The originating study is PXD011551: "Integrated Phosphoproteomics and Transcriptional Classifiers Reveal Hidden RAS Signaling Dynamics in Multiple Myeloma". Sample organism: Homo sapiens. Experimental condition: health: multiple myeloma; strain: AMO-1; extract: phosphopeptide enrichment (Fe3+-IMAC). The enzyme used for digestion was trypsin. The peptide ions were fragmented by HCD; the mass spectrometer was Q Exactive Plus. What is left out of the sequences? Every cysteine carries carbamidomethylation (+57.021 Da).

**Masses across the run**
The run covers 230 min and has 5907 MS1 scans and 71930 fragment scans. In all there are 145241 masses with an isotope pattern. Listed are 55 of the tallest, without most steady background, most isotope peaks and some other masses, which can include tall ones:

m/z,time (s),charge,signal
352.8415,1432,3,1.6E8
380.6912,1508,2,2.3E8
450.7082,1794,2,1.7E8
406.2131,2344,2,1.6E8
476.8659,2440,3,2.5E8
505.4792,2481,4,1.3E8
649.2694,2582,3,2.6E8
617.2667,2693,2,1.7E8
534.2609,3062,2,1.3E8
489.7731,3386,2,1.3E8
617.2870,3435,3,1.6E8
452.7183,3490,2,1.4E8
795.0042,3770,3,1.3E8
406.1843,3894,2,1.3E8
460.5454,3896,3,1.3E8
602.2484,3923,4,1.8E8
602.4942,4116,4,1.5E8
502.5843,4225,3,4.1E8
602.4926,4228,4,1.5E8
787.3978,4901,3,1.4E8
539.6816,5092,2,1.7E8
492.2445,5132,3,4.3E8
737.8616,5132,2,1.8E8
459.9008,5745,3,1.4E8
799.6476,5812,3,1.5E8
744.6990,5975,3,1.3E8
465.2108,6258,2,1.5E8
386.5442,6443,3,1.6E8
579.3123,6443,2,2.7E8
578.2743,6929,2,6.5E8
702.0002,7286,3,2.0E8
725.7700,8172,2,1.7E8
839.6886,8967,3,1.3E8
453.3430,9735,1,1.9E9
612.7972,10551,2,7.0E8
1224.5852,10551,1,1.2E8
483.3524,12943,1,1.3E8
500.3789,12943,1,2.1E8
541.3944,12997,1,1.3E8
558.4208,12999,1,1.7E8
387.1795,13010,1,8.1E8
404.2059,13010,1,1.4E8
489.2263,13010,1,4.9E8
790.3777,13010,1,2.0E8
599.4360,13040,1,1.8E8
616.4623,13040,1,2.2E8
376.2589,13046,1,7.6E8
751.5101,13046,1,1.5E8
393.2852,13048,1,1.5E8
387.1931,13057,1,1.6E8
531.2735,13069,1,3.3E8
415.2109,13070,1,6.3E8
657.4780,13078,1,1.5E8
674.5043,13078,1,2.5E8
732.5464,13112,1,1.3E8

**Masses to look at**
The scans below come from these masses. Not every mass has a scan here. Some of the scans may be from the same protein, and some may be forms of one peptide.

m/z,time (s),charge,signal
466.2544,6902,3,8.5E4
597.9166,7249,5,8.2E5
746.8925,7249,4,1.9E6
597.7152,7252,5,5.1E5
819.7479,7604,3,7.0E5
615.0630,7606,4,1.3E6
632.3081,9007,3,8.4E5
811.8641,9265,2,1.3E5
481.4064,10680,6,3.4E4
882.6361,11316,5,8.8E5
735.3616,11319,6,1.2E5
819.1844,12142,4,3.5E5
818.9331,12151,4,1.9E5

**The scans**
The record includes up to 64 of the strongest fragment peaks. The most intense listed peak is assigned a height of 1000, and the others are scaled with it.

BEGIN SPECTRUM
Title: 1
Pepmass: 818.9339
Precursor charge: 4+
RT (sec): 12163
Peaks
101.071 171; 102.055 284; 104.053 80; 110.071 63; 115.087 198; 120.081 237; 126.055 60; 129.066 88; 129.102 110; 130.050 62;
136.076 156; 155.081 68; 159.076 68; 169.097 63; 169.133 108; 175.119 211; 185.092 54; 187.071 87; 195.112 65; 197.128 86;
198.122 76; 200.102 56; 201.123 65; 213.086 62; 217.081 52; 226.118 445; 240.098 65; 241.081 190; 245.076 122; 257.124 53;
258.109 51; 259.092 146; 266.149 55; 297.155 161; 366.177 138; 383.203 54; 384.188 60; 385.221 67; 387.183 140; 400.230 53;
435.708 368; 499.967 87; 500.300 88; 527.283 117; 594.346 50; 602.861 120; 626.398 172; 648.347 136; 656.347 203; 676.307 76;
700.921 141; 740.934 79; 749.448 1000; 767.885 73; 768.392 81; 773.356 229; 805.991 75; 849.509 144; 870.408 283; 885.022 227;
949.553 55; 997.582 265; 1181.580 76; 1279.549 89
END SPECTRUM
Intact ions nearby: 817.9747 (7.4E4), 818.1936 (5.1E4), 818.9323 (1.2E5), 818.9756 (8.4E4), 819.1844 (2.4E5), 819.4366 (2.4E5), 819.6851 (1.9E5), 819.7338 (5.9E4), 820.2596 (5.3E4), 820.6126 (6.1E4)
Assignments:
- 101.071: immonium Q
- 102.055: immonium E
- 104.053: immonium M
- 120.081: immonium F
- 175.119: y1
- 201.123: a2
- 297.155: internal APQ
- 383.203: y3-NH3
- 384.188: internal PQAS
- 385.221: b3
- 400.230: y3
- 499.967: y13^3+
- 500.300: y13^3+ M+1
- 594.346: y10-NH3^2+
- 602.861: y10^2+
- 626.398: y5
- 648.347: b6-H3PO4
- 700.921: y12^2+
- 740.934: y13-NH3^2+
- 749.448: y13^2+
- 805.991: y14^2+
- 849.509: y15^2+
- 885.022: y16^2+
- 997.582: y18^2+
- 1181.580: b11-H3PO4
- 1279.549: b11
Best match: VERPPS[+79.9663]PFSMAPQASLPPVPPRLDLLPQR [favoured, 80%]; alternatively VERPPSPFS[+79.9663]MAPQASLPPVPPRLDLLPQR [outside chance, 10%]
Same sequence; the site is what is uncertain.
Source protein: E3 ubiquitin-protein ligase CBL (CBL, P22681)

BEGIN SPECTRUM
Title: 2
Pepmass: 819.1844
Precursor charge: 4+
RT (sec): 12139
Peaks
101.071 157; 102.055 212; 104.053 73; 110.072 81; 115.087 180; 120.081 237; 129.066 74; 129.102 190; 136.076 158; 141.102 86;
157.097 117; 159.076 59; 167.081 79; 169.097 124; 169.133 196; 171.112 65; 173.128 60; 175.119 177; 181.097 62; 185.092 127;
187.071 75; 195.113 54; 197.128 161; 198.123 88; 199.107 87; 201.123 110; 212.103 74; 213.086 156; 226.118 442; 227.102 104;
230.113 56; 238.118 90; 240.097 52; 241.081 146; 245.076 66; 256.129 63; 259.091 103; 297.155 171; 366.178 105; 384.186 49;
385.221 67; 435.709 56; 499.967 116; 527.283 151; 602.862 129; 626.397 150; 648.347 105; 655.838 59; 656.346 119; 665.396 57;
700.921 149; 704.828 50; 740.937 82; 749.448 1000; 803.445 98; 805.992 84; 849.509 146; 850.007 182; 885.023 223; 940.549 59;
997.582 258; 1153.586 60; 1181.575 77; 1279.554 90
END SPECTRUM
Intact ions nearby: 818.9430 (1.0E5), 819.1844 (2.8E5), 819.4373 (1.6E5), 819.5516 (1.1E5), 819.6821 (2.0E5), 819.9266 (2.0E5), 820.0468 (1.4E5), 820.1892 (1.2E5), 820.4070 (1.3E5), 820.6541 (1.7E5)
Assignments:
- 101.071: immonium Q
- 102.055: immonium E
- 104.053: immonium M
- 120.081: immonium F
- 141.102: internal AP-CO
- 159.076: internal AS
- 169.097: internal AP
- 169.133: internal PV-CO
- 175.119: y1
- 195.113: internal PP
- 197.128: internal PV
- 198.123: internal PQ-CO
- 201.123: a2
- 226.118: internal PQ
- 297.155: internal APQ
- 384.186: internal PQAS
- 385.221: b3
- 499.967: y13^3+
- 602.862: y10^2+
- 626.397: y5
- 648.347: b6-H3PO4
- 665.396: y18^3+
- 700.921: y12^2+
- 740.937: y13-NH3^2+
- 749.448: y13^2+
- 805.992: y14^2+
- 849.509: y15^2+
- 850.007: y15^2+ M+1
- 885.023: y16^2+
- 940.549: y17-NH3^2+
- 997.582: y18^2+
- 1181.575: b11-H3PO4
- 1279.554: b11
Best match: VERPPS[+79.9663]PFSMAPQASLPPVPPRLDLLPQR with an M+1 precursor [favoured, 80%]; alternatively VERPPSPFS[+79.9663]MAPQASLPPVPPRLDLLPQR with an M+1 precursor [outside chance, 10%]
Same sequence; the site is what is uncertain.
Source protein: E3 ubiquitin-protein ligase CBL (CBL, P22681)

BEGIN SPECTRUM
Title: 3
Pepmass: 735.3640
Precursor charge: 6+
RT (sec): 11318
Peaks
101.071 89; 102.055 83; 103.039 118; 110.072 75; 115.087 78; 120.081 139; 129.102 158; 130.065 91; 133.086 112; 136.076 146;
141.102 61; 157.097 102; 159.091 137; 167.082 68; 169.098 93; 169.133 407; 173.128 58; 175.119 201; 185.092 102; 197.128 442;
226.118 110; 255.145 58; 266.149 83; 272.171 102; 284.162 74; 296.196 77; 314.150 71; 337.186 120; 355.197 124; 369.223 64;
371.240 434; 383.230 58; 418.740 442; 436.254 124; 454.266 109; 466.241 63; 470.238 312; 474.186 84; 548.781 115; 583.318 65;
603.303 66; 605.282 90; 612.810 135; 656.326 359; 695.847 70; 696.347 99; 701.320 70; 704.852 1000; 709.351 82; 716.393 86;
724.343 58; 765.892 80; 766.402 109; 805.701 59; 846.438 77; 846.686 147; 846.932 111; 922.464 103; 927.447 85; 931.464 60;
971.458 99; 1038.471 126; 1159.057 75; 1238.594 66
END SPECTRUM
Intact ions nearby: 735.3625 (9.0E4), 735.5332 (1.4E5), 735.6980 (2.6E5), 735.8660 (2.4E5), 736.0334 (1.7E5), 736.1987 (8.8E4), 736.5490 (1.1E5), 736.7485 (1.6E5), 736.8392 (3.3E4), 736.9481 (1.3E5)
Assignments:
- 101.071: immonium Q
- 102.055: immonium E
- 110.072: immonium H
- 120.081: immonium F
- 141.102: internal AP-CO
- 157.097: internal PS-CO
- 159.091: immonium W
- 167.082: internal PS-H2O
- 169.098: internal AP
- 169.133: a2
- 175.119: y1
- 185.092: internal PS
- 197.128: b2
- 255.145: y2-NH3
- 266.149: internal PVS-H2O
- 272.171: y2
- 284.162: internal PVS
- 296.196: b3
- 355.197: internal PVSA
- 371.240: y3
- 383.230: b4
- 418.740: y7^2+
- 436.254: b5-H2O
- 454.266: b5
- 466.241: internal PRPD
- 470.238: y12^3+
- 474.186: internal PSSSD
- 548.781: y9^2+
- 583.318: y5
- 612.810: y10^2+
- 656.326: y11^2+
- 695.847: y12-H2O^2+
- 696.347: y12-H2O^2+ M+1
- 704.852: y12^2+
- 927.447: b10
Best match: VPVSAPSSSDPWTGRELTNRHS[+79.9663]LPFSLPSQMEPRPDVPR [outside chance, 30%]; alternatively VPVSAPSSSDPWT[+79.9663]GRELTNRHSLPFSLPSQMEPRPDVPR [outside chance, 10%]; alternatively VPVSAPSSSDPWTGRELTNRHSLPFS[+79.9663]LPSQMEPRPDVPR [outside chance, 10%]; alternatively VPVSAPSSSDPWTGRELT[+79.9663]NRHSLPFSLPSQMEPRPDVPR [outside chance, 10%]
Same sequence; the site is what is uncertain.
Source protein: E3 ubiquitin-protein ligase CBL (CBL, P22681), if the peptide is right

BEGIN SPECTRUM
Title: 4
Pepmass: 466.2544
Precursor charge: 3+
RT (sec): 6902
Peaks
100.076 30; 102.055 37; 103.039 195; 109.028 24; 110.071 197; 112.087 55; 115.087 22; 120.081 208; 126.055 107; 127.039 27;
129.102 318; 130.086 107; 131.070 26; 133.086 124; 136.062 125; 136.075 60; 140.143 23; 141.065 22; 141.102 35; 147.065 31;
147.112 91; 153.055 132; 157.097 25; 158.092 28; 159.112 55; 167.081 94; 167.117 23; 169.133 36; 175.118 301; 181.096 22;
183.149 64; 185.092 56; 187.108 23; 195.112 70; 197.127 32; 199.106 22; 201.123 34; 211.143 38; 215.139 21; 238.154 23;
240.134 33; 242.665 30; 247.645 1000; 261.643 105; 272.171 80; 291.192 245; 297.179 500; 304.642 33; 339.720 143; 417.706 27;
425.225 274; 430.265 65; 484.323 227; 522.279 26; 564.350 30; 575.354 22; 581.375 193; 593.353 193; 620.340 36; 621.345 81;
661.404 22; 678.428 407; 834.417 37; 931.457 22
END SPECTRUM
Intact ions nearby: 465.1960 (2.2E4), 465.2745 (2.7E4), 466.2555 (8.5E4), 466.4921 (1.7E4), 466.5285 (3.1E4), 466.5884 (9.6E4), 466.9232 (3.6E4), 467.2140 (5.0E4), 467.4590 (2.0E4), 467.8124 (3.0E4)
Assignments:
- 112.087: immonium R-NH3
- 158.092: y1-NH3
- 175.118: y1
- 242.665: y4^2+
- 261.643: b6-H3PO4^2+
- 291.192: y5^2+
- 339.720: y6^2+
- 425.225: b5-H3PO4
- 484.323: y4
- 522.279: b6-H3PO4
- 564.350: y5-NH3
- 581.375: y5
- 621.345: b7-H3PO4
- 661.404: y6-NH3
- 678.428: y6
Best match: RGAAS[+79.9663]PVPPPLVR [secure, 99%]
Source protein: Dual specificity phosphatase 28 (DUSP28, Q4G0W2)

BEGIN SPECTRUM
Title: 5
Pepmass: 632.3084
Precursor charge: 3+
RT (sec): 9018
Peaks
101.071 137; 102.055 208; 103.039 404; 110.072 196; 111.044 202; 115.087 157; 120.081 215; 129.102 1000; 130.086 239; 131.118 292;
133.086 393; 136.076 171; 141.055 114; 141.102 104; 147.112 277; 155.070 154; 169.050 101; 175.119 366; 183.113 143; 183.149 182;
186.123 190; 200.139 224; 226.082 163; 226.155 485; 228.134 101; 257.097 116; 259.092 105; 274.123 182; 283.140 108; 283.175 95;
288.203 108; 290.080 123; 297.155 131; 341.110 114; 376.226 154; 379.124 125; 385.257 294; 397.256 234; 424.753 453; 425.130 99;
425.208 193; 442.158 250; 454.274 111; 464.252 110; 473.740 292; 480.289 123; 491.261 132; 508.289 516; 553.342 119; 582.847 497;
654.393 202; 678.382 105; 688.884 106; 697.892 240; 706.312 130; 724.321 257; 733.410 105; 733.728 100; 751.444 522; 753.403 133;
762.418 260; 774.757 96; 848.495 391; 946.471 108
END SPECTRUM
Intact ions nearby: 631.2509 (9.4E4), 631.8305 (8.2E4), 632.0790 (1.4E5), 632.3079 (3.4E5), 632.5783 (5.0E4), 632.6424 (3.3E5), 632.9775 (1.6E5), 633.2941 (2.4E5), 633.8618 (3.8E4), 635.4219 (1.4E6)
Assignments:
- 101.071: immonium Q
- 175.119: y1
- 226.082: b2
- 283.140: internal GPQ
- 283.175: internal PKG
- 288.203: y2
- 341.110: b3
- 376.226: y7-H3PO4^2+
- 385.257: y3
- 424.753: y8-H3PO4^2+
- 425.130: b4-NH3
- 425.208: y7^2+
- 442.158: b4
- 454.274: y4-H3PO4
- 473.740: y8^2+
- 508.289: internal PKGPQ
- 553.342: y5-H3PO4
- 654.393: y6-H3PO4
- 678.382: y13-H3PO4^2+
- 706.312: b7-H2O
- 724.321: b7
- 751.444: y7-H3PO4
- 848.495: y8-H3PO4
- 946.471: y8
Best match: [-17.0265]-QNDTPKGPQPPTVS[+79.9663]PIR [secure, 98%]
Source protein: 28S rRNA (cytosine(4447)-C(5))-methyltransferase (NOP2, P46087)

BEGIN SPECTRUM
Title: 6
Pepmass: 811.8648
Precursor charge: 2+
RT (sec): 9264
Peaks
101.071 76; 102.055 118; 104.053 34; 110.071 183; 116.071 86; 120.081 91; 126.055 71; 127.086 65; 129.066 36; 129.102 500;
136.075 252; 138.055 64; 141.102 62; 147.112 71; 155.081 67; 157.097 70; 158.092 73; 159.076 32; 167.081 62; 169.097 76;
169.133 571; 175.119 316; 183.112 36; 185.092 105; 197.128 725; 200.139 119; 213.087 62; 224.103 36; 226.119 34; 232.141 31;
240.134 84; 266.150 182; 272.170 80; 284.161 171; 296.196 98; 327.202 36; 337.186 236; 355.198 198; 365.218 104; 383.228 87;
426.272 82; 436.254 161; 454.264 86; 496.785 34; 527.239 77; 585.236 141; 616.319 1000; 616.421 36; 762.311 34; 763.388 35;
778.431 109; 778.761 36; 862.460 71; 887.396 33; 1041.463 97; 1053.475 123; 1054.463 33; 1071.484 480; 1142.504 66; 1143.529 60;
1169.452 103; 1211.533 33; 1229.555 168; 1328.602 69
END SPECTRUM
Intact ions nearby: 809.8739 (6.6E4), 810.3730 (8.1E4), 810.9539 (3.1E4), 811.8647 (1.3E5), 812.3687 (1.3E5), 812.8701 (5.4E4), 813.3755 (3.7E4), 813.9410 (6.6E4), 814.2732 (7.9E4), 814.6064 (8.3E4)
Assignments:
- 141.102: internal AP-CO
- 157.097: internal PS-CO
- 158.092: y1-NH3
- 159.076: internal SA
- 167.081: internal PS-H2O
- 169.097: internal AP
- 169.133: a2
- 175.119: y1
- 185.092: internal PS
- 197.128: b2
- 213.087: internal DP
- 232.141: y2
- 266.150: internal PVS-H2O
- 284.161: internal PVS
- 296.196: b3
- 355.198: internal PVSA
- 365.218: b4-H2O
- 383.228: b4
- 426.272: a5
- 436.254: b5-H2O
- 454.264: b5
- 585.236: y10^2+
- 616.319: y5
- 887.396: y8-H3PO4
- 1071.484: y10-H3PO4
- 1142.504: y11-H3PO4
- 1169.452: y10
- 1229.555: y12-H3PO4
- 1328.602: y13-H3PO4
Best match: VPVSAPSS[+79.9663]SDPWTGR [uncertain, 45%]; alternatively VPVSAPSSS[+79.9663]DPWTGR [outside chance, 35%]; alternatively VPVSAPS[+79.9663]SSDPWTGR [outside chance, 15%]
Same sequence; the site is what is uncertain.
Source protein: E3 ubiquitin-protein ligase CBL (CBL, P22681)

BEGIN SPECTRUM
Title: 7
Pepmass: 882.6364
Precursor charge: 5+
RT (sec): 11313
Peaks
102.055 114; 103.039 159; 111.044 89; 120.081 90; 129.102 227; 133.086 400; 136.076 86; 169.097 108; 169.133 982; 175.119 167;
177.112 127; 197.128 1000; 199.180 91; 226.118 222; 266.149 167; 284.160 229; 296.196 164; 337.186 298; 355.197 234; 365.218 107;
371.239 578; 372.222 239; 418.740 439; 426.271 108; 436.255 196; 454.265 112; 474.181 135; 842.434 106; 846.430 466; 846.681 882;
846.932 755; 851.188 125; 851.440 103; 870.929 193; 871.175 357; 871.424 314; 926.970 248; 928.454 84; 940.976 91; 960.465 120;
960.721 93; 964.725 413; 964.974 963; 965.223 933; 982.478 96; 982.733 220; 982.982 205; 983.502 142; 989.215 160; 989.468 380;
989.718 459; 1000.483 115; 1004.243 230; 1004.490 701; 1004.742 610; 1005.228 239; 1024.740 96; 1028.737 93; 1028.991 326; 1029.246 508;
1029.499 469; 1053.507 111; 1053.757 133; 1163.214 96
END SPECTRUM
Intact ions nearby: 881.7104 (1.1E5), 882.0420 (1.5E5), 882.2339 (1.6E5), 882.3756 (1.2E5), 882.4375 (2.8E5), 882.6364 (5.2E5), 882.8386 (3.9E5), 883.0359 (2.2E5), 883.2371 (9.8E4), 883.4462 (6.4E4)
Assignments:
- 102.055: immonium E
- 120.081: immonium F
- 169.133: a2
- 175.119: y1
- 197.128: b2
- 266.149: internal PVS-H2O
- 284.160: internal PVS
- 296.196: b3
- 355.197: internal PVSA
- 365.218: b4-H2O
- 371.239: y3
- 418.740: y7^2+
- 426.271: a5
- 436.255: b5-H2O
- 454.265: b5
- 926.970: y16^2+
- 982.478: b19-H3PO4^2+
- 982.982: b19-H3PO4^2+ M+1
- 1000.483: b27^3+
Best match: VPVSAPSSS[+79.9663]DPWTGRELTNRHSLPFSLPSQMEPRPDVPR with an M+2 precursor [outside chance, 20%]; alternatively VPVSAPSS[+79.9663]SDPWTGRELTNRHSLPFSLPSQMEPRPDVPR with an M+2 precursor [outside chance, 20%]; alternatively VPVSAPS[+79.9663]SSDPWTGRELTNRHSLPFSLPSQMEPRPDVPR with an M+2 precursor [outside chance, 15%]; alternatively VPVSAPSSSDPWTGRELTNRHS[+79.9663]LPFSLPSQMEPRPDVPR with an M+2 precursor [outside chance, 10%]
Same sequence; the site is what is uncertain.
Source protein: E3 ubiquitin-protein ligase CBL (CBL, P22681), if the peptide is right

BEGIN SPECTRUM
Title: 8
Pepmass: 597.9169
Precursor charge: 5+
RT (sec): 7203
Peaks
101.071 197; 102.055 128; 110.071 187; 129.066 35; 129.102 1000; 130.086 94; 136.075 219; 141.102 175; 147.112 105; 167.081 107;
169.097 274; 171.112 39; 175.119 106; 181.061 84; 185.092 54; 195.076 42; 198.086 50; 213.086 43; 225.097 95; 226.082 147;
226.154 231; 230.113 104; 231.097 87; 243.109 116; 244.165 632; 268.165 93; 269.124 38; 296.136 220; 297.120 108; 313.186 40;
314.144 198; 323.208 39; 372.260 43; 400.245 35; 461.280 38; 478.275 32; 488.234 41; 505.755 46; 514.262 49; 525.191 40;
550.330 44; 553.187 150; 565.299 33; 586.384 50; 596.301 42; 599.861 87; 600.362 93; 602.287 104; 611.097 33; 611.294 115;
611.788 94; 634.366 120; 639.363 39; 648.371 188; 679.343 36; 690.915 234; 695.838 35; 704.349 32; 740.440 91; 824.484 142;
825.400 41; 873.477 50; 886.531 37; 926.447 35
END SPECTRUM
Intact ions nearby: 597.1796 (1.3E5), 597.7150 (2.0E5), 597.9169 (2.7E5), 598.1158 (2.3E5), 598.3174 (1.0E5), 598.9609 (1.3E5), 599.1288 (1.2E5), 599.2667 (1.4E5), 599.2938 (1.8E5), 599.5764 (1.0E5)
Assignments:
- 101.071: a1
- 129.102: y1-H2O
- 130.086: y1-NH3
- 141.102: internal AP-CO
- 147.112: y1
- 167.081: internal PS-H2O
- 169.097: internal AP
- 171.112: internal AV
- 185.092: internal PS
- 225.097: b2-H2O
- 226.082: b2-NH3
- 226.154: y2-H2O
- 230.113: internal TQ
- 243.109: b2
- 244.165: y2
- 268.165: internal PAV
- 296.136: b3-H2O
- 297.120: b3-NH3
- 313.186: internal PSK
- 314.144: b3
- 323.208: internal PPK
- 372.260: y3
- 400.245: y11^3+
- 505.755: b10^2+
- 586.384: y5
- 596.301: internal PPKGTD
- 599.861: y11^2+
- 600.362: y11^2+ M+1
- 611.294: b12-H2O^2+
- 611.788: b12-NH3^2+
- 634.366: y12-H3PO4^2+
- 690.915: y13-H3PO4^2+
- 695.838: b14-NH3^2+
- 704.349: b14^2+
- 740.440: y14-H3PO4^2+
- 824.484: y16-H3PO4^2+
- 873.477: y16^2+
- 886.531: y8
Best match: QNAPPKGTDTQTPAVLS[+79.9663]PSKTQATLKPK with an M+1 precursor [probable, 90%]
Source protein: 28S rRNA (cytosine(4447)-C(5))-methyltransferase (NOP2, P46087)

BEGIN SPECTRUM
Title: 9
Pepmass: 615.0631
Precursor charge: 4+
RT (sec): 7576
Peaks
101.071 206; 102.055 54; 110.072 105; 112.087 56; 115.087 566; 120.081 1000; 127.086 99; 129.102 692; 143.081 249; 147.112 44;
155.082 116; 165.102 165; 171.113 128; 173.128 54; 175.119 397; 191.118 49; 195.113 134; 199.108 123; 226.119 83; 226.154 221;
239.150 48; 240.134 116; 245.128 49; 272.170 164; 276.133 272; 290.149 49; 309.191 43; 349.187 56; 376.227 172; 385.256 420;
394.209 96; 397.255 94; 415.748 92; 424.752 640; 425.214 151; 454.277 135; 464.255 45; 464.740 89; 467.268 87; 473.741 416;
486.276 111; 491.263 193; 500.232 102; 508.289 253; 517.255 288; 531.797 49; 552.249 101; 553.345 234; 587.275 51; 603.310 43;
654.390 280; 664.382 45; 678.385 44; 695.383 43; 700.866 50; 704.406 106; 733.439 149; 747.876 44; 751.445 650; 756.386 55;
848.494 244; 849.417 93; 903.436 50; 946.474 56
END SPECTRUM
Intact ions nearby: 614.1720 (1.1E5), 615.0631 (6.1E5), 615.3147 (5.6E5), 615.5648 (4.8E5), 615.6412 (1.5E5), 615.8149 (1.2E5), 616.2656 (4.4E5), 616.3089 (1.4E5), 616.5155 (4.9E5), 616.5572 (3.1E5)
Compared with scan 5, the neutral mass is about 562.32 Da heavier. Recurring here: that scan's y1, y3, y7^2+, y8 and y8^2+. Moved by the same mass: that scan's b3 to 903.436 (b8 here).
Assignments:
- 101.071: immonium Q
- 112.087: immonium R-NH3
- 115.087: a2
- 120.081: immonium F
- 127.086: internal GP-CO
- 143.081: b2
- 155.082: internal GP
- 171.113: internal TP-CO
- 175.119: y1
- 195.113: internal PP
- 199.108: internal TP
- 226.119: internal PQ
- 226.154: internal PK
- 276.133: internal FQ
- 290.149: b3
- 376.227: y7-H3PO4^2+
- 385.256: y3
- 424.752: y8-H3PO4^2+
- 425.214: y7^2+
- 454.277: y4-H3PO4
- 464.740: y8-H2O^2+
- 473.741: y8^2+
- 508.289: internal PKGPQ
- 552.249: y4
- 553.345: y5-H3PO4
- 654.390: y6-H3PO4
- 678.385: y13-H3PO4^2+
- 747.876: b14-NH3^2+
- 751.445: y7-H3PO4
- 756.386: b14^2+
- 848.494: y8-H3PO4
- 849.417: y7
- 903.436: b8
- 946.474: y8
Best match: AAFQKQNDTPKGPQPPTVS[+79.9663]PIR [secure, 99%]
Source protein: 28S rRNA (cytosine(4447)-C(5))-methyltransferase (NOP2, P46087)

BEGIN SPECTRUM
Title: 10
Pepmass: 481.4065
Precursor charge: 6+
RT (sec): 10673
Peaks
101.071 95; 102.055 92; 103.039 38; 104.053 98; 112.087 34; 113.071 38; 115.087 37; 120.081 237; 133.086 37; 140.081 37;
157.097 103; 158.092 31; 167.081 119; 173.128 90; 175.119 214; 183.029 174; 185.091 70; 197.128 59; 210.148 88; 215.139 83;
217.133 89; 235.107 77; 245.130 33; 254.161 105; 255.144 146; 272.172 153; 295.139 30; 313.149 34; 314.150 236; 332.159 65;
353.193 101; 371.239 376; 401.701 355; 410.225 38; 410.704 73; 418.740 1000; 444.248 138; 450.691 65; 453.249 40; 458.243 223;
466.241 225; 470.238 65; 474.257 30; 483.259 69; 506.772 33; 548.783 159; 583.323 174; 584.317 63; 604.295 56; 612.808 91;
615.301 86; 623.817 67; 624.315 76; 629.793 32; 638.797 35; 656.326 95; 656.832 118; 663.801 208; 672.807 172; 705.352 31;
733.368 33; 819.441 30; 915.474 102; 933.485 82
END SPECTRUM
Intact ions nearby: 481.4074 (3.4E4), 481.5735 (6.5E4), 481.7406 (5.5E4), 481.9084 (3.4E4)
Assignments:
- 101.071: immonium Q
- 102.055: a1
- 104.053: immonium M
- 112.087: immonium R-NH3
- 120.081: immonium F
- 157.097: internal PS-CO
- 158.092: y1-NH3
- 167.081: internal PS-H2O
- 175.119: y1
- 185.091: internal PS
- 197.128: internal VP
- 215.139: a2
- 217.133: internal PF-CO
- 235.107: internal FS
- 245.130: internal PF
- 254.161: y2-H2O
- 255.144: y2-NH3
- 272.172: y2
- 295.139: internal PSQ-H2O
- 313.149: internal PSQ
- 314.150: internal PFS-H2O
- 332.159: internal PFS
- 371.239: y3
- 410.225: y7-NH3^2+
- 410.704: b7-H3PO4^2+
- 418.740: y7^2+
- 450.691: b7-H2O^2+
- 466.241: internal PRPD
- 470.238: y12^3+
- 474.257: y8-H2O^2+
- 483.259: y8^2+
- 548.783: y9^2+
- 583.323: y5
- 604.295: y10-NH3^2+
- 612.808: y10^2+
- 629.793: b10-NH3^2+
- 656.326: y11^2+
- 656.832: y11^2+ M+1
- 672.807: b11-H2O^2+
- 733.368: b6-H2O
- 819.441: y7-NH3
- 933.485: b8-H3PO4
Best match: ELTNRHS[+79.9663]LPFSLPSQMEPRPDVPR [favoured, 70%]; alternatively ELT[+79.9663]NRHSLPFSLPSQMEPRPDVPR [outside chance, 20%]; alternatively ELTNRHSLPFS[+79.9663]LPSQMEPRPDVPR [outside chance, 5%]
Same sequence; the site is what is uncertain.
Source protein: E3 ubiquitin-protein ligase CBL (CBL, P22681)

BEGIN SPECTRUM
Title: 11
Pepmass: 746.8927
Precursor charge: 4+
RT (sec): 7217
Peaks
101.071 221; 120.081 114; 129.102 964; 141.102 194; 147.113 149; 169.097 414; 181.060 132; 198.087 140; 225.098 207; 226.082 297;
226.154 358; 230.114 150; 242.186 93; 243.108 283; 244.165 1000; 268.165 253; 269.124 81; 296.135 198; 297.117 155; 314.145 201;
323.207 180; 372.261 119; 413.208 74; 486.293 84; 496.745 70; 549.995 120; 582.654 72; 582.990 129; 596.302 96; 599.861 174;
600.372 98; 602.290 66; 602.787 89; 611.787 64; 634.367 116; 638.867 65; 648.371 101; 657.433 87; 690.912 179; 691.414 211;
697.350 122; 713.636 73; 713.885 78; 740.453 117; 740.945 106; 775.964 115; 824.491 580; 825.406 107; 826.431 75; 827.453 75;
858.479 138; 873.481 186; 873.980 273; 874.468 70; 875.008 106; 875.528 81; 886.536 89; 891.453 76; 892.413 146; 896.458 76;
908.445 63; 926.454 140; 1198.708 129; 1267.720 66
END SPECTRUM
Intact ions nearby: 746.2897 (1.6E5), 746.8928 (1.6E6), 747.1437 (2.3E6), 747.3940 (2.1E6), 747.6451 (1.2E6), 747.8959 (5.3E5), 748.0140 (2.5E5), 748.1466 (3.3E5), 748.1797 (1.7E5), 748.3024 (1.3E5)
Assignments:
- 101.071: a1
- 129.102: y1-H2O
- 141.102: internal AP-CO
- 147.113: y1
- 169.097: internal AP
- 225.098: b2-H2O
- 226.082: b2-NH3
- 226.154: y2-H2O
- 230.114: internal TQ
- 242.186: internal LK
- 243.108: b2
- 244.165: y2
- 268.165: internal PAV
- 296.135: b3-H2O
- 297.117: b3-NH3
- 314.145: b3
- 323.207: internal PPK
- 372.261: y3
- 496.745: b10-H2O^2+
- 582.654: y16^3+
- 582.990: y16^3+ M+1
- 596.302: internal PPKGTD
- 599.861: y11^2+
- 611.787: b12-NH3^2+
- 634.367: y12-H3PO4^2+
- 657.433: y6
- 690.912: y13-H3PO4^2+
- 691.414: y13-H3PO4^2+ M+1
- 740.453: y14-H3PO4^2+
- 775.964: y15-H3PO4^2+
- 824.491: y16-H3PO4^2+
- 826.431: y23^3+
- 873.481: y16^2+
- 873.980: y16^2+ M+1
- 875.008: y17-H3PO4^2+
- 886.536: y8
- 892.413: b9-NH3
- 1198.708: y11
Best match: QNAPPKGTDTQTPAVLS[+79.9663]PSKTQATLKPK [secure, 99%]
Source protein: 28S rRNA (cytosine(4447)-C(5))-methyltransferase (NOP2, P46087)

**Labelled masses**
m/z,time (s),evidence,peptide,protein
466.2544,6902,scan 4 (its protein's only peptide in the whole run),RGAAS[+79.9663]PVPPPLVR,DUSP28 (rests on one peptide)
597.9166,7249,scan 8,QNAPPKGTDTQTPAVLS[+79.9663]PSKTQATLKPK with an M+1 precursor,NOP2
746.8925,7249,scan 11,QNAPPKGTDTQTPAVLS[+79.9663]PSKTQATLKPK,NOP2
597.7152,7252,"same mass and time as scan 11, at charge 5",QNAPPKGTDTQTPAVLS[+79.9663]PSKTQATLKPK,NOP2
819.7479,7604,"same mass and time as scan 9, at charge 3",AAFQKQNDTPKGPQPPTVS[+79.9663]PIR,NOP2
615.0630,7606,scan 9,AAFQKQNDTPKGPQPPTVS[+79.9663]PIR,NOP2
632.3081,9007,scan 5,[-17.0265]-QNDTPKGPQPPTVS[+79.9663]PIR,NOP2
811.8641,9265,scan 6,VPVSAPSS[+79.9663]SDPWTGR (site uncertain),CBL
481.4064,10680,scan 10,ELTNRHS[+79.9663]LPFSLPSQMEPRPDVPR (site uncertain),CBL
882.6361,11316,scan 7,VPVSAPSSS[+79.9663]DPWTGRELTNRHSLPFSLPSQMEPRPDVPR with an M+2 precursor (only a guess),"CBL, if the peptide is right"
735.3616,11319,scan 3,VPVSAPSSSDPWTGRELTNRHS[+79.9663]LPFSLPSQMEPRPDVPR (only a guess),"CBL, if the peptide is right"
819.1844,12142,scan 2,VERPPS[+79.9663]PFSMAPQASLPPVPPRLDLLPQR with an M+1 precursor (site uncertain),CBL
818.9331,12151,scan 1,VERPPS[+79.9663]PFSMAPQASLPPVPPRLDLLPQR (site uncertain),CBL

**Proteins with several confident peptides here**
- Scans 1, 2, 6 and 10: 3 peptides of E3 ubiquitin-protein ligase CBL (CBL, P22681). These scans cover residues 478-506 and 598-636 of its 906 residues. Scans 3 and 7 may belong here too.
- Scans 5, 8, 9 and 11: 3 peptides of 28S rRNA (cytosine(4447)-C(5))-methyltransferase (NOP2, P46087). These scans cover residues 716-743 and 768-789 of its 812 residues.